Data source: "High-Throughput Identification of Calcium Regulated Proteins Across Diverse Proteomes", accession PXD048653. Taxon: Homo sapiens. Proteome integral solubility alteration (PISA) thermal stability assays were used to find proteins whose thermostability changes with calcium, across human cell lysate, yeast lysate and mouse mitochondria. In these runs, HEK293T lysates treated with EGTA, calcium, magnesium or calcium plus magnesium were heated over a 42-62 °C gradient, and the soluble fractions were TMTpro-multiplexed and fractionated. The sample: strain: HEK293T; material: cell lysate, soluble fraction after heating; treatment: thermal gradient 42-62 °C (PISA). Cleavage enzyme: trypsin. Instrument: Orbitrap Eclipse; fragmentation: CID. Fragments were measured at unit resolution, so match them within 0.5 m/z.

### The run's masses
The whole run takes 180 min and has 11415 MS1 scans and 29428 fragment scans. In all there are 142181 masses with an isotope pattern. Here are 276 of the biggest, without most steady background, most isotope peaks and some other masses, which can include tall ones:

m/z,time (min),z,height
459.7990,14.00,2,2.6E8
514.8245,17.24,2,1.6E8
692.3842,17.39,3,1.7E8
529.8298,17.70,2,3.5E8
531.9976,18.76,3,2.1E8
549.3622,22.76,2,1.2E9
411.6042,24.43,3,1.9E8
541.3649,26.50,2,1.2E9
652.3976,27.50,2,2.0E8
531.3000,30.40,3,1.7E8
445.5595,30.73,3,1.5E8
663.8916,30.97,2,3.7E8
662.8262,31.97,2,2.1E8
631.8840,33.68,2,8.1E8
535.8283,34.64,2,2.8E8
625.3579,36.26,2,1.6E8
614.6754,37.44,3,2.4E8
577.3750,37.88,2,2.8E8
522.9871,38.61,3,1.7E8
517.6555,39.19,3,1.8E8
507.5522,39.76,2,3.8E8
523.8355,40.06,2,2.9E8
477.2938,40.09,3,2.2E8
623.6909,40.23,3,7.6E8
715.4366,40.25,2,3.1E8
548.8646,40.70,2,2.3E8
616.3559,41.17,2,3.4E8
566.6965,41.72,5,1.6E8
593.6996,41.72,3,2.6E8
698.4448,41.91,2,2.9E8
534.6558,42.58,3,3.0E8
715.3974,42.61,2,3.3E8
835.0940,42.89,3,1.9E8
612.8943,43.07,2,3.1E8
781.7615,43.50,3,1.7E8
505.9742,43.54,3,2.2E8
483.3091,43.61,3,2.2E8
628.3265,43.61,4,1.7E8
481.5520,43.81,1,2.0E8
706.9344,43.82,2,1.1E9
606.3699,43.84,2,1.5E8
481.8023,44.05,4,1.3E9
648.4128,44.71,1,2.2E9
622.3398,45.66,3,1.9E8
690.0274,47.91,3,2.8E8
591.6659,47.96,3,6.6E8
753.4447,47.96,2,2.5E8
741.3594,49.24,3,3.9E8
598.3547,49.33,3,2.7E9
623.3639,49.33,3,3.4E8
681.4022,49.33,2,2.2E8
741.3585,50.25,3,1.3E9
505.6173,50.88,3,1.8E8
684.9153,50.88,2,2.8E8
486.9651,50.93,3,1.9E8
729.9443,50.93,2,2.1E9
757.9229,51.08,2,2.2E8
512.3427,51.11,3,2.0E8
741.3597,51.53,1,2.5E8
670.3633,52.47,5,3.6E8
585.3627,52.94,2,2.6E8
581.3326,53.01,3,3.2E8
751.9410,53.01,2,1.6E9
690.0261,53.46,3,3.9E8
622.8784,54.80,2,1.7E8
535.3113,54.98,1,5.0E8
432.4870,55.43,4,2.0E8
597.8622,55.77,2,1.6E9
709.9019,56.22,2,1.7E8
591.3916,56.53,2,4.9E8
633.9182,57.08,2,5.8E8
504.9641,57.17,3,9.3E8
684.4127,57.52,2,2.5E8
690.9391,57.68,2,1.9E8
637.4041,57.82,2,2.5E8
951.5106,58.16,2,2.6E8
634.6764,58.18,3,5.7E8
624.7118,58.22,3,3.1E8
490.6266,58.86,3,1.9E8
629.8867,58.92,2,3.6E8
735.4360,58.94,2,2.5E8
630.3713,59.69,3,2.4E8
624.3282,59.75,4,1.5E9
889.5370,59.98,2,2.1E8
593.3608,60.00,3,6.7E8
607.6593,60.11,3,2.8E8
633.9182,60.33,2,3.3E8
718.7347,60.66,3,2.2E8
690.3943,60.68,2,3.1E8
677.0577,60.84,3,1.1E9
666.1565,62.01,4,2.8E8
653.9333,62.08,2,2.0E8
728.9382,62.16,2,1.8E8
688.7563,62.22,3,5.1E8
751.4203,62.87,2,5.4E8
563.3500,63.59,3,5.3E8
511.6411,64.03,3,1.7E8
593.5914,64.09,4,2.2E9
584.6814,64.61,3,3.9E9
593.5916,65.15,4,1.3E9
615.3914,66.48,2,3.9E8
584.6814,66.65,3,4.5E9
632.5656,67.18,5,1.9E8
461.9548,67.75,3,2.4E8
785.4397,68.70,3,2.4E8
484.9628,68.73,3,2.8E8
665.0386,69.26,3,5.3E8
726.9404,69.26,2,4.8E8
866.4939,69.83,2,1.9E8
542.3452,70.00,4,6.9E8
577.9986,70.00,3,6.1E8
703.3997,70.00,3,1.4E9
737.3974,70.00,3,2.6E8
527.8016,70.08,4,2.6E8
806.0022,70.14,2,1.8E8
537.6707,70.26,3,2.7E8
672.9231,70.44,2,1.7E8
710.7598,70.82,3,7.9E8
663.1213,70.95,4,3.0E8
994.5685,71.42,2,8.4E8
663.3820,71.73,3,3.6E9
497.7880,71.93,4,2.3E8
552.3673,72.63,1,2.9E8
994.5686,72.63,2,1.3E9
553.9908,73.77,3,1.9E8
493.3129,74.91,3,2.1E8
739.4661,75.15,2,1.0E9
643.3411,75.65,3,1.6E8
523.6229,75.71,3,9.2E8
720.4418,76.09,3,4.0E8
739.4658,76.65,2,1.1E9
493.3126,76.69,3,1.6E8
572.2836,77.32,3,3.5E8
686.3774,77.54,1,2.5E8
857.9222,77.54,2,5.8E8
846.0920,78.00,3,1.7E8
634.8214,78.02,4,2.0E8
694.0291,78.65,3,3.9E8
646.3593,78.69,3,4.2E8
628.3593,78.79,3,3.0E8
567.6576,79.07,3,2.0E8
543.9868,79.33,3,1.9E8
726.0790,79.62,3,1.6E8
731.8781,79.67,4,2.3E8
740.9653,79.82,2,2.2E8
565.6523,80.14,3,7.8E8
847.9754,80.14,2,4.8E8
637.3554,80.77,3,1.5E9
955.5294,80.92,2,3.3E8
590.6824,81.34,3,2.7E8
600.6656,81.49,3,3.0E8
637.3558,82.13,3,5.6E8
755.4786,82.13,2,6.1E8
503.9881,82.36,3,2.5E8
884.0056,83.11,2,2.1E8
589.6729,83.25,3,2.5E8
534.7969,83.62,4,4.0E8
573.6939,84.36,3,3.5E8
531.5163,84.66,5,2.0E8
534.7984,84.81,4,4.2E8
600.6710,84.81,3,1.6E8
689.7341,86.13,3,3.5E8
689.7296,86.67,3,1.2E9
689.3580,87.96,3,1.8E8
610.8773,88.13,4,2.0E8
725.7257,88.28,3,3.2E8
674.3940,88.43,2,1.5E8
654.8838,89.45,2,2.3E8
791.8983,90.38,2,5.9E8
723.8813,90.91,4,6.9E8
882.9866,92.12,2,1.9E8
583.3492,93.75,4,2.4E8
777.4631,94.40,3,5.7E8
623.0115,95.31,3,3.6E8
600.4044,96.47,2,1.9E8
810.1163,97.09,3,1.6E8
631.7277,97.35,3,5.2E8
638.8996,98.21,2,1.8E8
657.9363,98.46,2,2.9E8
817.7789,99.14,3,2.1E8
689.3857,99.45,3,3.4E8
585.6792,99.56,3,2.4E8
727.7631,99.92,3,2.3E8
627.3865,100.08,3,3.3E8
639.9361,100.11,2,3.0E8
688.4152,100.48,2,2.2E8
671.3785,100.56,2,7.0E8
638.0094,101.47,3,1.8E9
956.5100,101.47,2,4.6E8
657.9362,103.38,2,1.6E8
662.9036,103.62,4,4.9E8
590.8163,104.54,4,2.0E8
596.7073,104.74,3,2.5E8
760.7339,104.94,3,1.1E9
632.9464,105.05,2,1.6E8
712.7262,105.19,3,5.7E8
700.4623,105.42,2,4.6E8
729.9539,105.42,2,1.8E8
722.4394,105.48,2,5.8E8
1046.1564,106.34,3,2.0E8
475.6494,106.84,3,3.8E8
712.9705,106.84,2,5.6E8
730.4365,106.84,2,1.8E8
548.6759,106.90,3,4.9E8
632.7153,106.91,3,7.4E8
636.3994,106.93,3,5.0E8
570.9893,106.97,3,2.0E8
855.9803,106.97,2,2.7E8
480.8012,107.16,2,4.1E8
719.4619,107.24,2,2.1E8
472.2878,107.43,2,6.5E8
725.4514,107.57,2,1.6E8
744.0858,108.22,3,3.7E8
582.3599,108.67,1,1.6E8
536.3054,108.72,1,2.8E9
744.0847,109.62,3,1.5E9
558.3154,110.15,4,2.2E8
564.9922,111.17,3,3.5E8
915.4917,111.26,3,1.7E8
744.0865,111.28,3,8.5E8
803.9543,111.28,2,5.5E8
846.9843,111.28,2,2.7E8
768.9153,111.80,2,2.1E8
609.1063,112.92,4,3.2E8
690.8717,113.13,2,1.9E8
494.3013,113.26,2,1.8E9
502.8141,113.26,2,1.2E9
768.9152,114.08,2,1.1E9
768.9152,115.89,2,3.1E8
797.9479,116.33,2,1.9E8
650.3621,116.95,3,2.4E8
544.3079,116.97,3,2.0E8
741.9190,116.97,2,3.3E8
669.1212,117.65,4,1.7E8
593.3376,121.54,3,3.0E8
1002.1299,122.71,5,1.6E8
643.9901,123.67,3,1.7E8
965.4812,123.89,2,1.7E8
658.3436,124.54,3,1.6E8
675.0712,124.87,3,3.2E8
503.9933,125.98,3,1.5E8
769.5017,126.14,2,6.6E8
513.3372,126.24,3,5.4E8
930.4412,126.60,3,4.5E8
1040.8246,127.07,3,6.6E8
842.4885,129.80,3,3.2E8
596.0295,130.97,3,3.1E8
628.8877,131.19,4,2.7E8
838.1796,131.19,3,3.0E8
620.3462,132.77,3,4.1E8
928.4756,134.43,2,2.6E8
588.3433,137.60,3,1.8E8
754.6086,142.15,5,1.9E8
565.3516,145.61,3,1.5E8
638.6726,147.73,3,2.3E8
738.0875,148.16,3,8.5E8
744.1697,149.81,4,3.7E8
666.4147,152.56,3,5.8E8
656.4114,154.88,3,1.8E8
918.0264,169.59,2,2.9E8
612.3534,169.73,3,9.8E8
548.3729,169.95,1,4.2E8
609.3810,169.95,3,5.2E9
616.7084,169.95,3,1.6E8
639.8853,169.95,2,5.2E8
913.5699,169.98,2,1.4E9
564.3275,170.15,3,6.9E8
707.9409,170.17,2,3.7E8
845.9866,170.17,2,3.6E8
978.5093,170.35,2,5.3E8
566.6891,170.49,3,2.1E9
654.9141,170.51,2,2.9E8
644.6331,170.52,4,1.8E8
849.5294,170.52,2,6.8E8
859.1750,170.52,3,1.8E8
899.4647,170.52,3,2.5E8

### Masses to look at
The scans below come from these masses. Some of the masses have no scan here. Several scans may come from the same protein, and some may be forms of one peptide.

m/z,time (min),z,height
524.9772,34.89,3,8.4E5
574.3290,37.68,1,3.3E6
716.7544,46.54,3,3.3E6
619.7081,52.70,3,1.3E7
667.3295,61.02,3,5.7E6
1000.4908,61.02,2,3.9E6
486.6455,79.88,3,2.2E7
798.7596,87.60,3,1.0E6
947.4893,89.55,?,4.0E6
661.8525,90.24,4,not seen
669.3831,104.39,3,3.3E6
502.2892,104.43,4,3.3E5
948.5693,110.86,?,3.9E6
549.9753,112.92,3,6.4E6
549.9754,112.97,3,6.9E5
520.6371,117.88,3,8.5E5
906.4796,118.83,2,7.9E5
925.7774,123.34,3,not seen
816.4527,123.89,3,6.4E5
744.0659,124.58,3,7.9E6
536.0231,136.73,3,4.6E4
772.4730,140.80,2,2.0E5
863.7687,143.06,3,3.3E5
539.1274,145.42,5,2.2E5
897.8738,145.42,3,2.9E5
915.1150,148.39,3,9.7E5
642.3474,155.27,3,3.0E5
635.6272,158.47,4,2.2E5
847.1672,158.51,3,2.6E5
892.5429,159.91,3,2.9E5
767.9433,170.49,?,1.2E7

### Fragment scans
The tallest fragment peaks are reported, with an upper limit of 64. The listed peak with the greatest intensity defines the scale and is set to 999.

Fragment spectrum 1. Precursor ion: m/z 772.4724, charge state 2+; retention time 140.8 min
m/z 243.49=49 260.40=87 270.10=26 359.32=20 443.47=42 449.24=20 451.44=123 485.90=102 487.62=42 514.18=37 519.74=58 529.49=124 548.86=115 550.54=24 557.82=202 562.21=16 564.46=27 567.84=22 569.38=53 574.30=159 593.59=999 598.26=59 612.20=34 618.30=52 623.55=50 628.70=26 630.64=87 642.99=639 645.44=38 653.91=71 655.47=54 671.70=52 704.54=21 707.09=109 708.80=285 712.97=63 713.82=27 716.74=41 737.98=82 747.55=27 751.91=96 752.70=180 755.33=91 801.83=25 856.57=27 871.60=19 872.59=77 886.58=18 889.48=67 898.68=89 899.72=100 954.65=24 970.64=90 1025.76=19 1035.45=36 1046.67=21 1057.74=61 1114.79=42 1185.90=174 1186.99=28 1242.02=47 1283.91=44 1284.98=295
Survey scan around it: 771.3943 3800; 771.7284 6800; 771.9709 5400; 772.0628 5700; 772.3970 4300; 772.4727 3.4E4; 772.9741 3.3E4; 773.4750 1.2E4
Assignments:
| m/z | ion |
|---|---|
| 260.40 | y(2) +QL |
| 359.32 | y(3) +V |
| 574.30 | y(6) +SGA |
| 645.44 | y(7) +A |
| 954.65 | y(10) +PLV |
| 1025.76 | y(11) +A |
| 899.72 | b(6) |
| 970.64 | b(7) +A |
| 1057.74 | b(8) +S |
| 1114.79 | b(9) +G |
| 1185.90 | b(10) +A |
| 1284.98 | b(11) +V |
| 1186.99 | b(10) M+1 |
Top candidate: (tmtpro)-TIAPLVASGAVQL
Assignment confidence: 99%
Next best: none in contention
Protein: DNA replication complex GINS protein SLD5 (GINS4, Q9BRT9)

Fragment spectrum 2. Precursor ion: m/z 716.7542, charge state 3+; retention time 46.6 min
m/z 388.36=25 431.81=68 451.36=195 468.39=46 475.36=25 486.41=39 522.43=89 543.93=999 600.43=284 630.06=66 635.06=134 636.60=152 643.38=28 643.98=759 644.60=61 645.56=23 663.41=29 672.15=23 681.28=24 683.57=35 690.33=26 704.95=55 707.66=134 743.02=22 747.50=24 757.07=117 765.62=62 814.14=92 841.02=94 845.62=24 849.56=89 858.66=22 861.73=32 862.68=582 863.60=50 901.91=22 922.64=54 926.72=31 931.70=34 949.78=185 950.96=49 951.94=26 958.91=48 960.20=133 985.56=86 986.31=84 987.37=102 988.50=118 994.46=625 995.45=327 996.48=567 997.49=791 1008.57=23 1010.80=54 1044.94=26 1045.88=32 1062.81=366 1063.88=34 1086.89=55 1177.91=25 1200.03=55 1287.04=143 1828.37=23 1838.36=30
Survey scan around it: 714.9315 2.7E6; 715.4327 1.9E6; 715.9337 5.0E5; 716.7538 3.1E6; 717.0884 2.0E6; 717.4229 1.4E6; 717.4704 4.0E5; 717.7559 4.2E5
Assignments:
| m/z | ion |
|---|---|
| 451.36 | y(1) +K(tmtpro) |
| 522.43 | y(2) +A |
| 636.60 | y(3) +N |
| 765.62 | y(4) +E |
| 862.68 | y(5) +P |
| 431.81 | y(5)(2+) |
| 949.78 | y(6) +S |
| 475.36 | y(6)(2+) |
| 1062.81 | y(7) +L |
| 1177.91 | y(8) +D |
| 468.39 | b(1) +(tmtpro)-Y |
| 486.41 | b(3)(2+) +K(tmtpro)A |
| 1086.89 | b(4) +D |
| 543.93 | b(4)(2+) |
| 1200.03 | b(5) +L |
| 600.43 | b(5)(2+) |
| 1287.04 | b(6) +S |
| 643.98 | b(6)(2+) |
| 757.07 | b(8)(2+) +PE |
| 814.14 | b(9)(2+) +N |
| 849.56 | b(10)(2+) +A |
| 845.62 | y(5)-17 |
| 931.70 | y(6)-18 |
| 635.06 | b(6)-18(2+) |
| 683.57 | b(7)-18(2+) |
| 863.60 | y(5) M+1 |
| 950.96 | y(6) M+1 |
| 1063.88 | y(7) M+1 |
Top candidate: (tmtpro)-YK(tmtpro)ADLSPENAK(tmtpro)
Assignment confidence: 99%
Next best: none in contention
Protein: E3 ubiquitin-protein ligase RNF213 (RNF213, Q63HN8)

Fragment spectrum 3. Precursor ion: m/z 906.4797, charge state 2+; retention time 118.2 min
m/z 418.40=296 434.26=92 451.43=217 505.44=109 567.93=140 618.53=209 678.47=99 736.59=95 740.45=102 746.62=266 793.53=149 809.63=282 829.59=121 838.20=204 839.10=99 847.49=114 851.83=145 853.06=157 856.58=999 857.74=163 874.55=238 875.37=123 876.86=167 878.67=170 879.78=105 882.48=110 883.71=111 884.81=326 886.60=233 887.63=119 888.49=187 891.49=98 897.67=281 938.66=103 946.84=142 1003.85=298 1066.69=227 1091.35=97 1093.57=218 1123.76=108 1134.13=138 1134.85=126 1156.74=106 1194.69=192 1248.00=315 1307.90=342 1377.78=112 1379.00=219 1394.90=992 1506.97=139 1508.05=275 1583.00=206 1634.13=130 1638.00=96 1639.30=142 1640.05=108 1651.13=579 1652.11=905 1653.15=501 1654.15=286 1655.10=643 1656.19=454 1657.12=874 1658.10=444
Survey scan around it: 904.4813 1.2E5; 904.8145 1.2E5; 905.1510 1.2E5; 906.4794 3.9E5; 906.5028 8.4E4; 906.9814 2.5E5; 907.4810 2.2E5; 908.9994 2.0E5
Assignments:
| m/z | ion |
|---|---|
| 434.26 | y(3) +QMR |
| 678.47 | y(5) +LM |
| 809.63 | y(6) +M |
| 938.66 | y(7) +E |
| 1066.69 | y(8) +Q |
| 1194.69 | y(9) +Q |
| 1307.90 | y(10) +L |
| 1394.90 | y(11) +S |
| 418.40 | b(1) +(tmtpro)-L |
| 505.44 | b(2) +S |
| 618.53 | b(3) +L |
| 746.62 | b(4) +Q |
| 874.55 | b(5) +Q |
| 1003.85 | b(6) +E |
| 1134.85 | b(7) +M |
| 1248.00 | b(8) +L |
| 1379.00 | b(9) +M |
| 1506.97 | b(10) +Q |
| 1638.00 | b(11) +M |
| 1377.78 | y(11)-17 |
| 856.58 | b(5)-18 |
| 897.67 | precursor-18(2+) |
| 875.37 | b(5) M+1 |
Top candidate: (tmtpro)-LSLQQEMLMQMR
Assignment confidence: 99%
Next best: none in contention
Protein: Calmodulin-regulated spectrin-associated protein 2 (CAMSAP2, Q08AD1)

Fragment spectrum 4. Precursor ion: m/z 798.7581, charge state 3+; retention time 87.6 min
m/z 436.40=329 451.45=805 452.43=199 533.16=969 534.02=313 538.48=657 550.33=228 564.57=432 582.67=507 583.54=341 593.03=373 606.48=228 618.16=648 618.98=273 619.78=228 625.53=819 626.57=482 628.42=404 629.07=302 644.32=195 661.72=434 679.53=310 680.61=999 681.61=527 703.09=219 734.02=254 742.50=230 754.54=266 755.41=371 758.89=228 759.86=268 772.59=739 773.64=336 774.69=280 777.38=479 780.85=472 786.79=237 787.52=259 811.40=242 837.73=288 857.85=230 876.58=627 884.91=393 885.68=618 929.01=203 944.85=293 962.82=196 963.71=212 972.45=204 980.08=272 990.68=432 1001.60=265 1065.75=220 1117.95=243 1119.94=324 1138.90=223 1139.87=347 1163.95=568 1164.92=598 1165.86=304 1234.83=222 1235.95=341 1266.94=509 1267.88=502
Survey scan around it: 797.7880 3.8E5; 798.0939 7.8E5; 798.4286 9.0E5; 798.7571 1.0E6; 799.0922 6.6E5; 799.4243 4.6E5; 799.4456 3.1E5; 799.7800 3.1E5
Assignments:
| m/z | ion |
|---|---|
| 451.45 | y(1) +K(tmtpro) |
| 538.48 | y(2) +S |
| 625.53 | y(3) +S |
| 772.59 | y(4) +M(ox) |
| 885.68 | y(5) +L |
| 679.53 | b(3) +(tmtpro)-C(cam)TL |
| 837.73 | b(5) +SA |
| 1065.75 | b(7) +N(deam)L |
| 972.45 | b(16)(2+) |
| 754.54 | y(4)-18 |
| 606.48 | y(9)-18(2+) |
| 452.43 | y(1) M+1 |
| 773.64 | y(4) M+1 |
Top candidate: (tmtpro)-C(cam)TLSAN(deam)LVASGELM(ox)SSK(tmtpro) selected as M+1
Assignment confidence: 90%
Next best: none in contention
Protein: U5 small nuclear ribonucleoprotein 200 kDa helicase (SNRNP200, O75643)

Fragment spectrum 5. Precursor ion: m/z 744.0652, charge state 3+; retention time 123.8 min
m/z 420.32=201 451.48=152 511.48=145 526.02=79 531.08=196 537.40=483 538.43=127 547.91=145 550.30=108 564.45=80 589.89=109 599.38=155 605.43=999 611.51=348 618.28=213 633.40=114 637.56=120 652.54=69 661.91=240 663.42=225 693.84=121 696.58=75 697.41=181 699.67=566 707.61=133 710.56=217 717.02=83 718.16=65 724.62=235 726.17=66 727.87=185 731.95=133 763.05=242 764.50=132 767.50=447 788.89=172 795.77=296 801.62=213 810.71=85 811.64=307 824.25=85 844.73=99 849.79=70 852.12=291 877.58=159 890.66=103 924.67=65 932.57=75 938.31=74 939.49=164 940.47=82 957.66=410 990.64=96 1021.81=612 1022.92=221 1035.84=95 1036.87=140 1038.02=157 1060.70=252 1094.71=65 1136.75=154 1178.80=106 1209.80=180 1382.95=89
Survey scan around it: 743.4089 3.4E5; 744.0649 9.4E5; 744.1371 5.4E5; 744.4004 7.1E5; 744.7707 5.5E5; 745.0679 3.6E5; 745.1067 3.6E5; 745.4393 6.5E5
Assignments:
| m/z | ion |
|---|---|
| 451.48 | y(1) +K(tmtpro) |
| 611.51 | y(2) +C(cam) |
| 724.62 | y(3) +L |
| 811.64 | y(4) +S |
| 924.67 | y(5) +L |
| 1021.81 | y(6) +P |
| 511.48 | y(6)(2+) |
| 1136.75 | y(7) +D |
| 637.56 | y(8)(2+) +H |
| 767.50 | y(10)(2+) +FL |
| 697.41 | b(3) +(tmtpro)-YND |
| 957.66 | b(5) +FL |
| 1094.71 | b(6) +H |
| 547.91 | b(6)(2+) |
| 1209.80 | b(7) +D |
| 605.43 | b(7)(2+) |
| 710.56 | b(9)(2+) +PL |
| 810.71 | b(11)(2+) +SL |
| 890.66 | b(12)(2+) +C(cam) |
| 564.45 | b(2)-18 |
| 801.62 | b(11)-18(2+) |
| 1022.92 | y(6) M+1 |
Top candidate: (tmtpro)-YNDFLHDPLSLC(cam)K(tmtpro)
Assignment confidence: 99%
Next best: none in contention
Protein: Putative phospholipase B-like 2 (PLBD2, Q8NHP8)

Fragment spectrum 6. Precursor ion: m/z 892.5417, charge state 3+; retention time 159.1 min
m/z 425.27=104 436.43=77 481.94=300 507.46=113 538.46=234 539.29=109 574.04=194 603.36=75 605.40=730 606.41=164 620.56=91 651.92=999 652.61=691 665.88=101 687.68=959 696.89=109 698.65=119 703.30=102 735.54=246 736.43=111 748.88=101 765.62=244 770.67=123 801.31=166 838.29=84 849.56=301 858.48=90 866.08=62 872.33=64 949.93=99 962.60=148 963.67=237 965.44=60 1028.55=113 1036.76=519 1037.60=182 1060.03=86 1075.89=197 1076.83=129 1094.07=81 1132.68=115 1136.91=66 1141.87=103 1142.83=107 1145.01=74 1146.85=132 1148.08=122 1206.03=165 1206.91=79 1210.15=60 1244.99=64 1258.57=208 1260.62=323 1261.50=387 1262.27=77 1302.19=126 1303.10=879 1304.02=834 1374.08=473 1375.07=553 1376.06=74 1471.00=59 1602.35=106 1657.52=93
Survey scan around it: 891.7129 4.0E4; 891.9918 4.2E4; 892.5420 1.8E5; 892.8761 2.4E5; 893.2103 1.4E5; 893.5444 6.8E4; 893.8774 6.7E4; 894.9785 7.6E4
Assignments:
| m/z | ion |
|---|---|
| 605.40 | y(3) +PGK(tmtpro) |
| 1206.03 | y(6) +PAK(tmtpro) |
| 1303.10 | y(7) +P |
| 651.92 | y(7)(2+) |
| 765.62 | y(9)(2+) +NL |
| 801.31 | y(10)(2+) +A |
| 1028.55 | y(14)(2+) |
| 436.43 | b(1) +(tmtpro)-M |
| 507.46 | b(2) +A |
| 620.56 | b(3) +L |
| 735.54 | b(4) +D |
| 849.56 | b(5) +N |
| 962.60 | b(6) +L |
| 481.94 | b(6)(2+) |
| 538.46 | b(7)(2+) +L |
| 1146.85 | b(8) +A |
| 574.04 | b(8)(2+) |
| 1260.62 | b(9) +N |
| 1374.08 | b(10) +L |
| 687.68 | b(10)(2+) |
| 1471.00 | b(11) +P |
| 1075.89 | b(7) or b(15)-18(2+) |
| 606.41 | y(3) M+1 |
| 736.43 | b(4) M+1 |
| 1206.91 | y(6) M+1 |
| 1304.02 | y(7) M+1 |
Top candidate: (tmtpro)-MALDNLLANLPPAK(tmtpro)PGK(tmtpro)
Assignment confidence: 99%
Next best: none in contention
Protein: GTPase-activating protein and VPS9 domain-containing protein 1 (GAPVD1, Q14C86)

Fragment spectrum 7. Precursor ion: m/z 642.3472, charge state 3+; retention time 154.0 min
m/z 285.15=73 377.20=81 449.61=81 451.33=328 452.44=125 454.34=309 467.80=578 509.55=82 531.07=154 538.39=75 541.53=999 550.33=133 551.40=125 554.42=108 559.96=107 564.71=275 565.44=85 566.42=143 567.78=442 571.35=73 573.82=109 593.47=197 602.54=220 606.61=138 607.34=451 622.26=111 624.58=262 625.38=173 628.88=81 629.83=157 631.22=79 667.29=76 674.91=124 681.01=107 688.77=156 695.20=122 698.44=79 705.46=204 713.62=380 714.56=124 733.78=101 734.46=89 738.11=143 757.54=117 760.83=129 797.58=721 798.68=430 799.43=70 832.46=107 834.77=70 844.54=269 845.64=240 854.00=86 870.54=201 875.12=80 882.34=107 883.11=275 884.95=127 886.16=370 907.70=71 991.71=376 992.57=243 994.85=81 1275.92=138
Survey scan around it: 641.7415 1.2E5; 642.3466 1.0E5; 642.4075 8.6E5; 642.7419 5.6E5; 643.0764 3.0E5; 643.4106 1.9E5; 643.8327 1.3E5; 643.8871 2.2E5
Assignments:
| m/z | ion |
|---|---|
| 451.33 | y(1) +K(tmtpro) |
| 566.42 | y(2) +D |
| 713.62 | y(3) +F |
| 844.54 | y(4) +M |
| 991.71 | y(5) +F |
| 377.20 | y(6)(3+) +H |
| 1275.92 | y(7) +F |
| 760.83 | y(9)(2+) +FP |
| 797.58 | b(4) |
| 467.80 | b(5)(2+) +H |
| 541.53 | b(6)(2+) +F |
| 738.11 | b(9)(2+) +MFD |
| 452.44 | y(1) M+1 |
| 714.56 | y(3) M+1 |
| 798.68 | b(4) M+1 |
| 992.57 | y(5) M+1 |
Top candidate: (tmtpro)-TFPFHFMFDK(tmtpro)
Assignment confidence: 99%
Next best: none in contention
Protein: Guanylate cyclase soluble subunit alpha-1 (GUCY1A1, Q02108)

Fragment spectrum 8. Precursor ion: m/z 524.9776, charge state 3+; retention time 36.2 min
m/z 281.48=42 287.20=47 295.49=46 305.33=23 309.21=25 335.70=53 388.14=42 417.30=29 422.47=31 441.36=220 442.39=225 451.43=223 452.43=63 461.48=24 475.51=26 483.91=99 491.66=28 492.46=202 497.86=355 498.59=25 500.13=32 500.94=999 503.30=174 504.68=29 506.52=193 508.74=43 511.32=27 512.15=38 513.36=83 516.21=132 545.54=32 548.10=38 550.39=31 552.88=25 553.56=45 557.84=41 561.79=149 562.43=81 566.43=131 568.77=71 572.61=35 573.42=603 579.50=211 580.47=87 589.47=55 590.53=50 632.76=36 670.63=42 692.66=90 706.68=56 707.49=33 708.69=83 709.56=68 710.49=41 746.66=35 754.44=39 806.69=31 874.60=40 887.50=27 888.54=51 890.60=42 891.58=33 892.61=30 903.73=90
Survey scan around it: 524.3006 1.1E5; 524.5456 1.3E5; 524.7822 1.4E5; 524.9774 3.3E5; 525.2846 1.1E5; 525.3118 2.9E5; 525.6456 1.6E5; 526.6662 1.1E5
Assignments:
| m/z | ion |
|---|---|
| 451.43 | y(1) +K(tmtpro) |
| 579.50 | y(2) +Q |
| 692.66 | y(3) +L |
| 806.69 | y(4) +N |
| 903.73 | y(5) +P |
| 500.94 | y(6)(2+) +P |
| 566.43 | y(7)(2+) +M |
| 442.39 | b(1) +(tmtpro)-H |
| 573.42 | b(2) +M |
| 441.36 | b(5)(2+) +PPN |
| 497.86 | b(6)(2+) +L |
| 561.79 | b(7)(2+) +Q |
| 580.47 | y(2) M+1 |
Top candidate: (tmtpro)-HMPPNLQK(tmtpro)
Assignment confidence: 99%
Next best: none in contention
Protein: DNA replication complex GINS protein SLD5 (GINS4, Q9BRT9)

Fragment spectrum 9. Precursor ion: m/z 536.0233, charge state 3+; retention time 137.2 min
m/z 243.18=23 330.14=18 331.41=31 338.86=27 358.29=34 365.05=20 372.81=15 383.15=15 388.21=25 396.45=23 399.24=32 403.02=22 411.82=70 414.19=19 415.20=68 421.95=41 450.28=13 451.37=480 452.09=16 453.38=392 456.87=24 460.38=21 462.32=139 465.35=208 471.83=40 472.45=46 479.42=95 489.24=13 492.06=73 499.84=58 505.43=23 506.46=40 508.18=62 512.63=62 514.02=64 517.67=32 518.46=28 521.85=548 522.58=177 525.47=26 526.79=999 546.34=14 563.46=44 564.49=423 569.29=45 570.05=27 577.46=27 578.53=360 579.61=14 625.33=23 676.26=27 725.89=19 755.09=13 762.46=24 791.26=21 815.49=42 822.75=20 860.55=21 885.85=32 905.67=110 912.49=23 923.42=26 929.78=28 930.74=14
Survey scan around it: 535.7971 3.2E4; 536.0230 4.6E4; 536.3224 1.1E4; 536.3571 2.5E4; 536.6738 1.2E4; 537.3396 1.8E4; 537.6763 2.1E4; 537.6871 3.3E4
Assignments: no ion series assigned
Top candidate: no confident match

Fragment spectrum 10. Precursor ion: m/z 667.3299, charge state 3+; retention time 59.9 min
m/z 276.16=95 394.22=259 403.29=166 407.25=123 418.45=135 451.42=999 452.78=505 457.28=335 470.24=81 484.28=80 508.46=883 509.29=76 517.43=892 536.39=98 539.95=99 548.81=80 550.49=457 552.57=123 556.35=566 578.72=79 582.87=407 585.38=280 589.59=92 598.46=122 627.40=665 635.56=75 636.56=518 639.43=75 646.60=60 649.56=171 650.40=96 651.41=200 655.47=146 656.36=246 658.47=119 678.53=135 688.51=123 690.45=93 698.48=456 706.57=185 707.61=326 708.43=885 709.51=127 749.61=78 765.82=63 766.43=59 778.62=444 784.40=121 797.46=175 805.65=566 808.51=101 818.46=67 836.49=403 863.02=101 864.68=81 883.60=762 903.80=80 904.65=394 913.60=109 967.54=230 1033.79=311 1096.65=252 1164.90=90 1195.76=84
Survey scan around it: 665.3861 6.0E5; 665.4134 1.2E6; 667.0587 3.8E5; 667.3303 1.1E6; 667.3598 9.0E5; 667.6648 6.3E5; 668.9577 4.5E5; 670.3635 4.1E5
Assignments:
| m/z | ion |
|---|---|
| 276.16 | y(2) +TR |
| 407.25 | y(3) +M |
| 536.39 | y(4) +E |
| 651.41 | y(5) +D |
| 708.43 | y(6) +G |
| 836.49 | y(7) +Q |
| 967.54 | y(8) +M |
| 484.28 | y(8)(2+) |
| 1096.65 | y(9) +E |
| 548.81 | y(9)(2+) |
| 1195.76 | y(10) +V |
| 598.46 | y(10)(2+) |
| 418.45 | b(1) +(tmtpro)-I |
| 706.57 | b(5) |
| 805.65 | b(6) +V |
| 904.65 | b(7) +V |
| 1033.79 | b(8) +E |
| 517.43 | b(8)(2+) |
| 582.87 | b(9)(2+) +M |
| 797.46 | b(13)(2+) |
| 863.02 | b(14)(2+) +M |
| 913.60 | b(15)(2+) +T |
| 690.45 | y(6)-18 |
| 818.46 | y(7)-18 |
| 539.95 | y(9)-18(2+) |
| 589.59 | y(10)-18(2+) |
| 688.51 | b(5)-18 |
| 508.46 | b(8)-18(2+) |
| 678.53 | a(5) |
| 709.51 | y(6) M+1 |
Top candidate: (tmtpro)-ISGGSVVEMQGDEMTR
Assignment confidence: 99%
Next best: none in contention
Protein: Isocitrate dehydrogenase [NADP] cytoplasmic (IDH1, O75874)

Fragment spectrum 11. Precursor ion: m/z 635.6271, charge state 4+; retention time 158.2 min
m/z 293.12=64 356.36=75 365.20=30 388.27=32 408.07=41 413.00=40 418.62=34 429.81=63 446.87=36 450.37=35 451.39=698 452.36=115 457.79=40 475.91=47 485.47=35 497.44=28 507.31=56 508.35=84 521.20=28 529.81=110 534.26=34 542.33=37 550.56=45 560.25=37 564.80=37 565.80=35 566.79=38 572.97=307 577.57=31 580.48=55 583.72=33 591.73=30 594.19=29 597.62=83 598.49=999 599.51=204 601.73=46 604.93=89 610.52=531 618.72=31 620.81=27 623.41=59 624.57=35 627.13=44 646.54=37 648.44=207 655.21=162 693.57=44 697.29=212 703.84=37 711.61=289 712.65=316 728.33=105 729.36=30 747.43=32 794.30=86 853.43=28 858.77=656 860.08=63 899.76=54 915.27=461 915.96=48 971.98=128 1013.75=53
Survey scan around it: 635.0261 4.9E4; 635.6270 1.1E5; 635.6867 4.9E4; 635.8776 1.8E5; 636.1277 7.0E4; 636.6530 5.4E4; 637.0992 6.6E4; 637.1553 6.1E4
Assignments:
| m/z | ion |
|---|---|
| 451.39 | y(1) +K(tmtpro) |
| 598.49 | y(2) +F |
| 711.61 | y(3) +L |
| 646.54 | b(3) +(tmtpro)-LDL |
| 747.43 | b(4) +T |
| 655.21 | b(6)(2+) +EK(tmtpro) |
| 712.65 | b(7)(2+) +D |
| 794.30 | b(8)(2+) +Y |
| 858.77 | b(9)(2+) +E |
| 915.27 | b(10)(2+) +I |
| 971.98 | b(11)(2+) +L |
| 580.48 | y(2)-18 |
| 693.57 | y(3)-18 |
| 452.36 | y(1) M+1 |
| 599.51 | y(2) M+1 |
Top candidate: (tmtpro)-LDLTEK(tmtpro)DYEILFK(tmtpro)
Assignment confidence: 99%
Next best: none in contention
Protein: Gamma-glutamyl hydrolase (GGH, Q92820)

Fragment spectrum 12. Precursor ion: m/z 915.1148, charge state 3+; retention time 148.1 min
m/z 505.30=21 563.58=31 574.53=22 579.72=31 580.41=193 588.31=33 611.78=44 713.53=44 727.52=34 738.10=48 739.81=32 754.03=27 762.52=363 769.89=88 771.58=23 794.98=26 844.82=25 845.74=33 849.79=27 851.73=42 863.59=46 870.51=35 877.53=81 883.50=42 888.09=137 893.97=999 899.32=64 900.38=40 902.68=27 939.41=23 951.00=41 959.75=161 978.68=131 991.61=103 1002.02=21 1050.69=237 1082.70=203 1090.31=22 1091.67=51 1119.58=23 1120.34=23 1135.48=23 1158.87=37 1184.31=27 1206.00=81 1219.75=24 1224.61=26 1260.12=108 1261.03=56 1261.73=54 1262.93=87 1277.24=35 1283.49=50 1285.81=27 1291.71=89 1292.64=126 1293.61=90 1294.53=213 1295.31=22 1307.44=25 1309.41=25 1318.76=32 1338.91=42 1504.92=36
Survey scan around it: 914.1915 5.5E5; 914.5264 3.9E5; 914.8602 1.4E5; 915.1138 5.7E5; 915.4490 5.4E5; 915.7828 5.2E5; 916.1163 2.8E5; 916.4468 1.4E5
Assignments:
| m/z | ion |
|---|---|
| 505.30 | y(4) |
| 762.52 | y(7) +GSI |
| 877.53 | y(8) +D |
| 978.68 | y(9) +T |
| 1091.67 | y(10) +L |
| 1318.76 | y(12) +LN |
| 1504.92 | y(13) +W |
| 1082.70 | y(18)(2+) |
| 580.41 | b(2) +(tmtpro)-C(cam)D |
| 727.52 | b(3) +M(ox) |
| 883.50 | b(4) +R |
| 713.53 | b(8)(2+) |
| 769.89 | b(9)(2+) +L |
| 991.61 | b(13)(2+) |
| 1120.34 | b(16)(2+) +GSI |
Top candidate: (tmtpro)-C(cam)DM(ox)RENLWLNLTDGSILC(cam)GR
Assignment confidence: 98%
Next best: none in contention
Protein: Ubiquitin carboxyl-terminal hydrolase 5 (USP5, P45974)

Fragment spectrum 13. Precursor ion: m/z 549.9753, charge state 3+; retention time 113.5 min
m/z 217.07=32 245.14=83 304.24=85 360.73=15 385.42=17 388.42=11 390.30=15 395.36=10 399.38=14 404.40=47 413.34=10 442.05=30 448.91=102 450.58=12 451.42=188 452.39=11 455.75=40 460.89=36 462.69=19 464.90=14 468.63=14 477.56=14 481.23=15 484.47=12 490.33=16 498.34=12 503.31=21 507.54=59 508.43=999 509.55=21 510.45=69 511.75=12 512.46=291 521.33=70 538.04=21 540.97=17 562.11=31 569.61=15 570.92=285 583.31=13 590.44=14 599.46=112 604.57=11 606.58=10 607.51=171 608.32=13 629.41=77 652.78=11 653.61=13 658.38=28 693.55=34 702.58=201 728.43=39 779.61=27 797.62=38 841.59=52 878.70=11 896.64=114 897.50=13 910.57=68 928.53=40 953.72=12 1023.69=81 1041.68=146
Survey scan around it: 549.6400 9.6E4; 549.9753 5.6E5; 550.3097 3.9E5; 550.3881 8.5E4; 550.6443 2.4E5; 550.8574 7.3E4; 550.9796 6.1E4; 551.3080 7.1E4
Assignments:
| m/z | ion |
|---|---|
| 451.42 | y(1) +K(tmtpro) |
| 508.43 | y(2) +G |
| 607.51 | y(3) +V |
| 304.24 | y(3)(2+) |
| 404.40 | y(5)(2+) +SL |
| 460.89 | y(6)(2+) +L |
| 510.45 | y(7)(2+) +V |
| 245.14 | b(2) +DE |
| 629.41 | b(6) |
| 728.43 | b(7) +V |
| 841.59 | b(8) +L |
| 928.53 | b(9) +S |
| 1041.68 | b(10) +L |
| 521.33 | b(10)(2+) |
| 570.92 | b(11)(2+) +V |
| 599.46 | b(12)(2+) +G |
| 693.55 | y(11)-18(2+) |
| 910.57 | b(9)-18 |
| 1023.69 | b(10)-18 |
| 512.46 | b(10)-18(2+) |
| 562.11 | b(11)-18(2+) |
| 702.58 | y(11)(2+) or y(4)-18 |
| 452.39 | y(1) M+1 |
| 509.55 | y(2) M+1 |
| 608.32 | y(3) M+1 |
Top candidate: DEPTGEVLSLVGK(tmtpro)
Assignment confidence: 99%
Next best: none in contention
Protein: U5 small nuclear ribonucleoprotein 200 kDa helicase (SNRNP200, O75643)

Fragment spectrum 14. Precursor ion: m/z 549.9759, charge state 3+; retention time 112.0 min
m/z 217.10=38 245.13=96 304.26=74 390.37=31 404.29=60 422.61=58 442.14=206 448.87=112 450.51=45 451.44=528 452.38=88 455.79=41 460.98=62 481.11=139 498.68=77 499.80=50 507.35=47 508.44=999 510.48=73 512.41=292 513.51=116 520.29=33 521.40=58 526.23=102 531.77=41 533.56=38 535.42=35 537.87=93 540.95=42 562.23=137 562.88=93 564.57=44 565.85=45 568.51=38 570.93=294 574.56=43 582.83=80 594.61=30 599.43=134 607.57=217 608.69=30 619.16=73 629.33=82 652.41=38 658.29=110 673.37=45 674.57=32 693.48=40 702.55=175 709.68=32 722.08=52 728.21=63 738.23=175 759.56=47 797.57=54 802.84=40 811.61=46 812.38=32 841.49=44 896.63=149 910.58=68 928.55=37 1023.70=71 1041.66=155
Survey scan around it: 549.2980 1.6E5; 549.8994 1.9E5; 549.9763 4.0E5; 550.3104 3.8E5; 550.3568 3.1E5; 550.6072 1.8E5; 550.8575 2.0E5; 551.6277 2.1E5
The same precursor as scan 13, but 2 min earlier. Recurring here: scan 13's b(11)(2+), b(12)(2+), y(1), y(2), y(3), y(3)(2+), y(6)(2+) and y(7)(2+).
Assignments:
| m/z | ion |
|---|---|
| 451.44 | y(1) +K(tmtpro) |
| 508.44 | y(2) +G |
| 607.57 | y(3) +V |
| 304.26 | y(3)(2+) |
| 460.98 | y(6)(2+) +LSL |
| 510.48 | y(7)(2+) +V |
| 245.13 | b(2) +DE |
| 629.33 | b(6) |
| 841.49 | b(8) +VL |
| 928.55 | b(9) +S |
| 1041.66 | b(10) +L |
| 521.40 | b(10)(2+) |
| 570.93 | b(11)(2+) +V |
| 599.43 | b(12)(2+) +G |
| 512.41 | b(10)-18(2+) |
| 702.55 | y(11)(2+) or y(4)-18 |
| 452.38 | y(1) M+1 |
| 608.69 | y(3) M+1 |
Top candidate: DEPTGEVLSLVGK(tmtpro)
Assignment confidence: 99%
Next best: none in contention
Protein: U5 small nuclear ribonucleoprotein 200 kDa helicase (SNRNP200, O75643)

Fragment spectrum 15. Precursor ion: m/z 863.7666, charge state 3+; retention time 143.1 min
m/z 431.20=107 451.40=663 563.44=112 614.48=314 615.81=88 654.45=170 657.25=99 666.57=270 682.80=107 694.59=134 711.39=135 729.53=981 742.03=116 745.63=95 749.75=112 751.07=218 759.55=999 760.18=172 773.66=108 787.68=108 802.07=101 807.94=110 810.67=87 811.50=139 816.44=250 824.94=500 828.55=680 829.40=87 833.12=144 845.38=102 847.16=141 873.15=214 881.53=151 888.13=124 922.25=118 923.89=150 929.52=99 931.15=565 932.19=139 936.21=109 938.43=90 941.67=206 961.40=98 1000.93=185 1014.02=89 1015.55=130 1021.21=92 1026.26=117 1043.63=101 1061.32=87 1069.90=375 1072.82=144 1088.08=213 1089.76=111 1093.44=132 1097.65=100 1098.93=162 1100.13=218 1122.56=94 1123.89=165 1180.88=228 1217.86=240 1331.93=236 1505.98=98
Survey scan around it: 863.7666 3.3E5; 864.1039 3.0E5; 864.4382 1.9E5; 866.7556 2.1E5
Assignments:
| m/z | ion |
|---|---|
| 451.40 | y(1) +K(tmtpro) |
| 614.48 | y(2) +Y |
| 729.53 | y(3) +D |
| 828.55 | y(4) +V |
| 941.67 | y(5) +I |
| 1072.82 | y(6) +M |
| 751.07 | y(9)(2+) +NQW |
| 807.94 | y(10)(2+) +N |
| 654.45 | b(3) +(tmtpro)-FN(deam)S |
| 711.39 | b(4) +G |
| 1089.76 | b(7) +TYN |
| 666.57 | b(9)(2+) +NQ |
| 759.55 | b(10)(2+) +W |
| 824.94 | b(11)(2+) +M |
| 881.53 | b(12)(2+) +I |
| 931.15 | b(13)(2+) +V |
| 811.50 | y(4)-17 |
| 922.25 | b(13)-18(2+) |
| 1069.90 | y(15)(2+) or b(15)(2+) |
| 829.40 | y(4) M+1 |
Top candidate: (tmtpro)-FN(deam)SGTYNNQWMIVDYK(tmtpro)
Assignment confidence: 60%
Next best: (tmtpro)-FNSGTYN(deam)NQWMIVDYK(tmtpro) [20%]; (tmtpro)-FNSGTYNN(deam)QWMIVDYK(tmtpro) [10%]
The doubt is over which residue is modified.
Protein: Putative phospholipase B-like 2 (PLBD2, Q8NHP8)

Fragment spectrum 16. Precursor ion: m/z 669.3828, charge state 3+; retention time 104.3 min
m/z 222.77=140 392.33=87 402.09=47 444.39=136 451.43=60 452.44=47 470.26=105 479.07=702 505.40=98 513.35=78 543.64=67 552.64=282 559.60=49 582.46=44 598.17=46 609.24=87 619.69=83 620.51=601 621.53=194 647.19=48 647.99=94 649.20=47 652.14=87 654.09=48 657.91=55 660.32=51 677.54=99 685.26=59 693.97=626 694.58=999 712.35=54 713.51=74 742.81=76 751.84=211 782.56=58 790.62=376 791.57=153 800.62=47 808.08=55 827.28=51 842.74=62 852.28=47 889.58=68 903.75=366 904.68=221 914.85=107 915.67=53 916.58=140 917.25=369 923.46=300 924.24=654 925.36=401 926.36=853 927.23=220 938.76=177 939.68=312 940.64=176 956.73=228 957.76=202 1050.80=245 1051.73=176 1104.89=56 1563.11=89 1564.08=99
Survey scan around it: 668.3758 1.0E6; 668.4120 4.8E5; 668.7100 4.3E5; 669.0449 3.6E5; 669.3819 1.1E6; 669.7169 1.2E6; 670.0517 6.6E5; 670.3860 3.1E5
Assignments:
| m/z | ion |
|---|---|
| 444.39 | y(3) +LRR |
| 222.77 | y(3)(2+) |
| 559.60 | y(4) +D |
| 402.09 | y(7)(2+) +GSV |
| 956.73 | y(9) +PG |
| 479.07 | y(9)(2+) |
| 552.64 | y(10)(2+) +F |
| 609.24 | y(11)(2+) +L |
| 693.97 | y(13)(2+) +GI |
| 751.84 | y(14)(2+) +N(deam) |
| 808.08 | y(15)(2+) +I |
| 392.33 | b(1) +(tmtpro)-S |
| 505.40 | b(2) +I |
| 620.51 | b(3) +N(deam) |
| 677.54 | b(4) +G |
| 790.62 | b(5) +I |
| 903.75 | b(6) +L |
| 1050.80 | b(7) +F |
| 1563.11 | b(13) |
| 916.58 | b(15)(2+) +LR |
| 939.68 | y(9)-17 |
| 543.64 | y(10)-18(2+) |
| 685.26 | y(13)-18(2+) |
| 621.53 | b(3) M+1 |
| 791.57 | b(5) M+1 |
| 904.68 | b(6) M+1 |
| 940.64 | y(9)-17 M+1 |
| 1051.73 | b(7) M+1 |
| 1564.08 | b(13) M+1 |
Top candidate: (tmtpro)-SIN(deam)GILFPGGSVDLRR
Assignment confidence: 98%
Next best: none in contention
Protein: Gamma-glutamyl hydrolase (GGH, Q92820)

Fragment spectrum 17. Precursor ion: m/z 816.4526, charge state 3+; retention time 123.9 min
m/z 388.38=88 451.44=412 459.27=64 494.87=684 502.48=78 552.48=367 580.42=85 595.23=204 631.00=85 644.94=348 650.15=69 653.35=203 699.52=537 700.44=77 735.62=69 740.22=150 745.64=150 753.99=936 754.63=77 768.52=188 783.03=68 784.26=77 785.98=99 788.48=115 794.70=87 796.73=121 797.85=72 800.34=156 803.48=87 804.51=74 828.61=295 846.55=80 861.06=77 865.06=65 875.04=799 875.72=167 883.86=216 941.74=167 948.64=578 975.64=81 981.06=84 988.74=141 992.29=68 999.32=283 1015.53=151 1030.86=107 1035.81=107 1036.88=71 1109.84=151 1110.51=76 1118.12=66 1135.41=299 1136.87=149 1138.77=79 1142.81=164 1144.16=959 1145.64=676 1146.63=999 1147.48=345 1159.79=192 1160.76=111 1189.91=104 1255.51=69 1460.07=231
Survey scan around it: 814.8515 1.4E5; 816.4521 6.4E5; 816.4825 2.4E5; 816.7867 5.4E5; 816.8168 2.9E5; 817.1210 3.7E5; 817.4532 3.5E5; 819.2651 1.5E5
Assignments:
| m/z | ion |
|---|---|
| 451.44 | y(1) +K(tmtpro) |
| 552.48 | y(2) +T |
| 699.52 | y(3) +F |
| 828.61 | y(4) +E |
| 941.74 | y(5) +I |
| 1159.79 | y(6) +W(diox) |
| 580.42 | y(6)(2+) |
| 988.74 | b(6) |
| 494.87 | b(6)(2+) |
| 1189.91 | b(8) +SN |
| 644.94 | b(9)(2+) +V |
| 753.99 | b(10)(2+) +W(diox) |
| 875.04 | b(12)(2+) +IE |
| 948.64 | b(13)(2+) +F |
| 999.32 | b(14)(2+) +T |
| 1142.81 | y(6)-17 |
| 700.44 | y(3) M+1 |
| 1160.76 | y(6) M+1 |
Top candidate: (tmtpro)-RIEGLDSNVW(diox)IEFTK(tmtpro)
Assignment confidence: 90%
Next best: none in contention
Protein: Kynurenine--oxoglutarate transaminase 3 (KYAT3, Q6YP21)

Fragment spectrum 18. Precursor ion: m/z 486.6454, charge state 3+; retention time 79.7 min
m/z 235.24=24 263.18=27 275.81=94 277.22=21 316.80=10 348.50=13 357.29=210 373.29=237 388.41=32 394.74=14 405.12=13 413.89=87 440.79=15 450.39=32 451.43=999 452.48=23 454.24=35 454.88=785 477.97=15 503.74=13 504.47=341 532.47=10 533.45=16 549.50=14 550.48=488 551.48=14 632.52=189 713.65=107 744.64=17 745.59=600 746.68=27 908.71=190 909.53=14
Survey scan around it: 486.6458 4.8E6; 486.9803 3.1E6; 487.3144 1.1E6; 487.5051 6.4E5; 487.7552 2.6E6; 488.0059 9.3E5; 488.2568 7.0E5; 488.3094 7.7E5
Assignments:
| m/z | ion |
|---|---|
| 451.43 | y(1) +K(tmtpro) |
| 550.48 | y(2) +V |
| 275.81 | y(2)(2+) |
| 713.65 | y(3) +Y |
| 357.29 | y(3)(2+) |
| 413.89 | y(4)(2+) +L |
| 632.52 | b(3) +(tmtpro)-EVV |
| 745.59 | b(4) +L |
| 373.29 | b(4)(2+) |
| 454.88 | b(5)(2+) +Y |
| 504.47 | b(6)(2+) +V |
| 908.71 | b(5) or y(5)-17 |
| 452.48 | y(1) M+1 |
| 551.48 | y(2) M+1 |
| 746.68 | b(4) M+1 |
Top candidate: (tmtpro)-EVVLYVK(tmtpro)
Assignment confidence: 99%
Next best: none in contention
Protein: eIF5-mimic protein 1 (BZW2, Q9Y6E2)

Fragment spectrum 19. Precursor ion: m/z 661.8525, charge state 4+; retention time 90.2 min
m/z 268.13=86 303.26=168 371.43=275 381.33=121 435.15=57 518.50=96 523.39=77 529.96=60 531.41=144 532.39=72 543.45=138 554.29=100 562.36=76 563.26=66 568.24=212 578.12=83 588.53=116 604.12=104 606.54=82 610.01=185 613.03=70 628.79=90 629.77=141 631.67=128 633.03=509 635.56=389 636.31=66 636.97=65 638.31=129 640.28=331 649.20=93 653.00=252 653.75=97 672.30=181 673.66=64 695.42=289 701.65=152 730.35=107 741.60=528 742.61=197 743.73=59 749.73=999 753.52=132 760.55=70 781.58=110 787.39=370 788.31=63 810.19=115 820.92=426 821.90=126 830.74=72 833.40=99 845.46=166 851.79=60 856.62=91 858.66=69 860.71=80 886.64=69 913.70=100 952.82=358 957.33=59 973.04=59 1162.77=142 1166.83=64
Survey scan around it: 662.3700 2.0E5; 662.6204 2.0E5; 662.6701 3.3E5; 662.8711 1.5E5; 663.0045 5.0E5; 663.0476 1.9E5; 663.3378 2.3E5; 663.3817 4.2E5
Assignments:
| m/z | ion |
|---|---|
| 303.26 | y(2) +QR |
| 531.41 | y(4) +LD |
| 741.60 | y(6) +PL |
| 856.62 | y(7) +D |
| 673.66 | y(9)(2+) +K(tmtpro)G |
| 730.35 | y(10)(2+) +L |
| 845.46 | y(12)(2+) +DD |
| 957.33 | y(14)(2+) +SH |
| 695.42 | y(16)(3+) +GI |
| 749.73 | y(17)(3+) +Y |
| 820.92 | y(19)(3+) +TL |
| 562.36 | b(5) |
| 952.82 | b(15)(2+) |
| 635.56 | b(15)(3+) |
| 268.13 | b(3)-18 |
| 381.33 | b(4)-18 |
| 1162.77 | b(19)-18(2+) |
| 371.43 | y(6)(2+) or a(4) |
| 787.39 | y(18)(3+) or y(11)(2+) |
| 913.70 | y(8) or y(13)(2+) |
| 742.61 | y(6) M+1 |
Top candidate: SPTLYGISHDDLK(tmtpro)GDPLLDQR
Assignment confidence: 99%
Next best: none in contention
Protein: U5 small nuclear ribonucleoprotein 200 kDa helicase (SNRNP200, O75643)

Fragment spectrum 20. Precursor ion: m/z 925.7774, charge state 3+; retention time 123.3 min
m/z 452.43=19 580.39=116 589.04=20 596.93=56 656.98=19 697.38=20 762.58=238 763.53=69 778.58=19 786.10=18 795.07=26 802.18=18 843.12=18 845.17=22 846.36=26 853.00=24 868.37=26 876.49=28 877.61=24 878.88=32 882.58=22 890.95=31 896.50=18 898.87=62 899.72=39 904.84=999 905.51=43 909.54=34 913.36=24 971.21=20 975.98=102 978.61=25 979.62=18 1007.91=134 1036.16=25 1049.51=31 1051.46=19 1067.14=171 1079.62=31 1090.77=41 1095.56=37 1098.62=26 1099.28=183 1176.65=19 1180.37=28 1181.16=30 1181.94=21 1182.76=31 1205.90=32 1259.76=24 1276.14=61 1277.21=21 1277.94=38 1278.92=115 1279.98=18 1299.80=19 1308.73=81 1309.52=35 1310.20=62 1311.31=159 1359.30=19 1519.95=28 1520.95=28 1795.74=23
Assignments:
| m/z | ion |
|---|---|
| 762.58 | y(7) |
| 978.61 | y(9) +TD |
| 1205.90 | y(11) +NL |
| 882.58 | y(15)(2+) |
| 580.39 | b(2) +(tmtpro)-C(cam)D |
| 1007.91 | b(13)(2+) |
| 1036.16 | b(14)(2+) +G |
| 1079.62 | b(15)(2+) +S |
| 1519.95 | y(13)-17 |
| 763.53 | y(7) M+1 |
| 979.62 | y(9) M+1 |
| 1520.95 | y(13)-17 M+1 |
Top candidate: (tmtpro)-C(cam)DM(ox)RENLW(diox)LNLTDGSILC(cam)GR
Assignment confidence: 35%
Next best: none in contention
Protein: Ubiquitin carboxyl-terminal hydrolase 5 (USP5, P45974), if the peptide is right

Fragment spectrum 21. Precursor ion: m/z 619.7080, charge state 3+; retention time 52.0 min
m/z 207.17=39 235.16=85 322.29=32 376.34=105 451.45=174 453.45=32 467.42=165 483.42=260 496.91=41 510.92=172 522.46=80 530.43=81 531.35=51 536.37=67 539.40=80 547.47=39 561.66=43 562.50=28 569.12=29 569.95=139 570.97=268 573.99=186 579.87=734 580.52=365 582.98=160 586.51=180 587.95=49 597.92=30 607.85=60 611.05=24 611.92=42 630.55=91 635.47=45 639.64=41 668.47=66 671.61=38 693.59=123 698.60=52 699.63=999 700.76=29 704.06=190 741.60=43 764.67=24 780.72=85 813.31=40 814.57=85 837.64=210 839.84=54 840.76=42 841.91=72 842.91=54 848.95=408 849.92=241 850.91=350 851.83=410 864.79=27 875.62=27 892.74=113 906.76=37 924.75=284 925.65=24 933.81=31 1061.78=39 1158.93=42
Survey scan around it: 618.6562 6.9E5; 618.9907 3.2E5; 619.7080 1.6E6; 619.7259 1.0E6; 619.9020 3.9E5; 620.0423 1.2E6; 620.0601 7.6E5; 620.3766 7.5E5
Assignments:
| m/z | ion |
|---|---|
| 451.45 | y(1) +K(tmtpro) |
| 580.52 | y(2) +E |
| 693.59 | y(3) +I |
| 780.72 | y(4) +S |
| 837.64 | y(5) +G |
| 924.75 | y(6) +S |
| 1061.78 | y(7) +H |
| 579.87 | y(8)(2+) +P |
| 741.60 | y(11)(2+) +PII |
| 376.34 | b(1) +(tmtpro)-A |
| 586.51 | b(3) +PI |
| 699.63 | b(4) +I |
| 933.81 | b(6) +PH |
| 467.42 | b(6)(2+) |
| 510.92 | b(7)(2+) +S |
| 539.40 | b(8)(2+) +G |
| 582.98 | b(9)(2+) +S |
| 639.64 | b(10)(2+) +I |
| 704.06 | b(11)(2+) +E |
| 522.46 | y(7)-18(2+) |
| 570.97 | y(8)-18(2+) |
| 530.43 | b(8)-18(2+) |
| 573.99 | b(9)-18(2+) |
| 630.55 | b(10)-18(2+) |
| 671.61 | a(4) |
| 700.76 | b(4) M+1 |
| 925.65 | y(6) M+1 |
Top candidate: (tmtpro)-APIIPHSGSIEK(tmtpro)
Assignment confidence: 99%
Next best: none in contention
Protein: Zinc finger protein 830 (ZNF830, Q96NB3)

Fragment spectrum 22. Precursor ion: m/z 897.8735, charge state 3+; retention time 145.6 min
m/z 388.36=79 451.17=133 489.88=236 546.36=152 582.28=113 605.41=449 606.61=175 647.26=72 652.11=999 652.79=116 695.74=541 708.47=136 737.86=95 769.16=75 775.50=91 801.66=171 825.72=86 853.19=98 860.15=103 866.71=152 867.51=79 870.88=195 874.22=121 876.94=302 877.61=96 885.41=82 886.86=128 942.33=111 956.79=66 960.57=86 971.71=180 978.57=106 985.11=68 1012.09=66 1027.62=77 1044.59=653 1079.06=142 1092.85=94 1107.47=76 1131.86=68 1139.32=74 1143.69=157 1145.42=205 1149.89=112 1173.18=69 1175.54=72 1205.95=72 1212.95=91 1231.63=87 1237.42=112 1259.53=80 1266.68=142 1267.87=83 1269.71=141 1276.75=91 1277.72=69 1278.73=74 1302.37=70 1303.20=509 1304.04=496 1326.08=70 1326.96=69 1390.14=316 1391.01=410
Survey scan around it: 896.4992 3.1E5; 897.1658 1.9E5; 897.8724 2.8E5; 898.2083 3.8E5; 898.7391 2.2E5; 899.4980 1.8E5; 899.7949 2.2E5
Against scan 6, this peptide measures about 16.00 Da heavier. Recurring here: that scan's y(3), y(6), y(7) and y(7)(2+). Moved by the same mass, divided by the ion's charge: that scan's b(6) to 978.57, b(8)(2+) to 582.28, b(9) to 1276.75, b(10) to 1390.14, b(10)(2+) to 695.74.
Assignments:
| m/z | ion |
|---|---|
| 605.41 | y(3) +PGK(tmtpro) |
| 1205.95 | y(6) +PAK(tmtpro) |
| 1303.20 | y(7) +P |
| 652.11 | y(7)(2+) |
| 708.47 | y(8)(2+) +L |
| 978.57 | b(6) |
| 582.28 | b(8)(2+) +LA |
| 1276.75 | b(9) +N |
| 1390.14 | b(10) +L |
| 695.74 | b(10)(2+) |
| 1044.59 | b(14)(2+) |
| 1092.85 | b(15)(2+) +P |
| 960.57 | b(6)-18 |
| 1277.72 | b(9) M+1 |
| 1304.04 | y(7) M+1 |
Top candidate: (tmtpro)-M(ox)ALDNLLANLPPAK(tmtpro)PGK(tmtpro)
Assignment confidence: 90%
Next best: none in contention
Protein: GTPase-activating protein and VPS9 domain-containing protein 1 (GAPVD1, Q14C86)

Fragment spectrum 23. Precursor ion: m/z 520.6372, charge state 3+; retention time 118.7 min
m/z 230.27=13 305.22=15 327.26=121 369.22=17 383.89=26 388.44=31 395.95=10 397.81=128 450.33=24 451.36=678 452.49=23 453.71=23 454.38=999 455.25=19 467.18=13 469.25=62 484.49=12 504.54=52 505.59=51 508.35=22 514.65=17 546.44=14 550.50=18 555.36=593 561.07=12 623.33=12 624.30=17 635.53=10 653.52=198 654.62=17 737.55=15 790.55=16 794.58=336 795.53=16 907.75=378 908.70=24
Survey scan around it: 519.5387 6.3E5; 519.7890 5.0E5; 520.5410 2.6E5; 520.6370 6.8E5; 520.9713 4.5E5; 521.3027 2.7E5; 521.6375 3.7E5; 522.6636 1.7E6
Assignments:
| m/z | ion |
|---|---|
| 451.36 | y(1) +K(tmtpro) |
| 653.52 | y(3) +MA |
| 327.26 | y(3)(2+) |
| 383.89 | y(4)(2+) +L |
| 469.25 | y(6)(2+) +LG |
| 794.58 | b(5) |
| 397.81 | b(5)(2+) |
| 907.75 | b(6) +L |
| 454.38 | b(6)(2+) |
| 555.36 | b(8)(2+) +MA |
| 504.54 | y(2)-18 |
| 452.49 | y(1) M+1 |
| 654.62 | y(3) M+1 |
| 795.53 | b(5) M+1 |
| 908.70 | b(6) M+1 |
Top candidate: (tmtpro)-MMGLGLMAK(tmtpro)
Assignment confidence: 99%
Next best: none in contention
Protein: Lysine-specific demethylase 5C (KDM5C, P41229) (or a close relative)

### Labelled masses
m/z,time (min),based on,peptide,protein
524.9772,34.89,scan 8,(tmtpro)-HMPPNLQK(tmtpro),GINS4
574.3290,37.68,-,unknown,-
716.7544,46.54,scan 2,(tmtpro)-YK(tmtpro)ADLSPENAK(tmtpro),RNF213
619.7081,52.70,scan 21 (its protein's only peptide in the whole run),(tmtpro)-APIIPHSGSIEK(tmtpro),ZNF830 (rests on one peptide)
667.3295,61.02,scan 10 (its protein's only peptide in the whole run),(tmtpro)-ISGGSVVEMQGDEMTR,IDH1 (rests on one peptide)
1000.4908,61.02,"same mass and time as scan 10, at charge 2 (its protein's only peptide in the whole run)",(tmtpro)-ISGGSVVEMQGDEMTR,IDH1 (rests on one peptide)
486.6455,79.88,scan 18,(tmtpro)-EVVLYVK(tmtpro),BZW2
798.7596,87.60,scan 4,(tmtpro)-C(cam)TLSAN(deam)LVASGELM(ox)SSK(tmtpro) selected as M+1,SNRNP200
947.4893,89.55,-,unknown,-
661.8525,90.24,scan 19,SPTLYGISHDDLK(tmtpro)GDPLLDQR,SNRNP200
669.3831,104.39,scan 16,(tmtpro)-SIN(deam)GILFPGGSVDLRR,GGH
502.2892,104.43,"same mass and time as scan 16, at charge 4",(tmtpro)-SIN(deam)GILFPGGSVDLRR,GGH
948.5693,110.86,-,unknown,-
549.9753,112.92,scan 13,DEPTGEVLSLVGK(tmtpro),SNRNP200
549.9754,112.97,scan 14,DEPTGEVLSLVGK(tmtpro),SNRNP200
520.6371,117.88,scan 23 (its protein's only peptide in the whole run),(tmtpro)-MMGLGLMAK(tmtpro),KDM5C (or a close relative) (rests on one peptide)
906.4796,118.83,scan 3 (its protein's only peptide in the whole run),(tmtpro)-LSLQQEMLMQMR,CAMSAP2 (rests on one peptide)
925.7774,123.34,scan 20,(tmtpro)-C(cam)DM(ox)RENLW(diox)LNLTDGSILC(cam)GR (only a guess),"USP5, if the peptide is right"
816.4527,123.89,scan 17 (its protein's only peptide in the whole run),(tmtpro)-RIEGLDSNVW(diox)IEFTK(tmtpro),KYAT3 (rests on one peptide)
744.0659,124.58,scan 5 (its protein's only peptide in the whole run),(tmtpro)-YNDFLHDPLSLC(cam)K(tmtpro),PLBD2 (rests on one peptide)
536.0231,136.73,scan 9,unknown,-
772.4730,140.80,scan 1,(tmtpro)-TIAPLVASGAVQL,GINS4
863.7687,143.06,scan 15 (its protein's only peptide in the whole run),(tmtpro)-FN(deam)SGTYNNQWMIVDYK(tmtpro) (site uncertain),PLBD2 (rests on one peptide)
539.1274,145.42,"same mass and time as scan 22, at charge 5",(tmtpro)-M(ox)ALDNLLANLPPAK(tmtpro)PGK(tmtpro),GAPVD1
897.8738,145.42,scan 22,(tmtpro)-M(ox)ALDNLLANLPPAK(tmtpro)PGK(tmtpro),GAPVD1
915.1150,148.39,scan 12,(tmtpro)-C(cam)DM(ox)RENLWLNLTDGSILC(cam)GR,USP5
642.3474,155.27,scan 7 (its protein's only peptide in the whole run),(tmtpro)-TFPFHFMFDK(tmtpro),GUCY1A1 (rests on one peptide)
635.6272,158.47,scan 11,(tmtpro)-LDLTEK(tmtpro)DYEILFK(tmtpro),GGH
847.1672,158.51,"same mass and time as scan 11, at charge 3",(tmtpro)-LDLTEK(tmtpro)DYEILFK(tmtpro),GGH
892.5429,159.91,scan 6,(tmtpro)-MALDNLLANLPPAK(tmtpro)PGK(tmtpro),GAPVD1
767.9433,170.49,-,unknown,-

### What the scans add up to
- Scans 1 and 8: 2 peptides of DNA replication complex GINS protein SLD5 (GINS4, Q9BRT9). These scans cover residues 148-155 and 210-222 of its 223 residues.
- Scans 4, 13, 14 and 19: 3 peptides of U5 small nuclear ribonucleoprotein 200 kDa helicase (SNRNP200, O75643). These scans cover residues 34-46, 238-254 and 932-952 of its 2136 residues.
- Scans 5 and 15: 2 peptides of Putative phospholipase B-like 2 (PLBD2, Q8NHP8). These scans cover residues 369-384 and 481-493 of its 589 residues.
- Scans 11 and 16: 2 peptides of Gamma-glutamyl hydrolase (GGH, Q92820). These scans cover residues 76-104 of its 318 residues.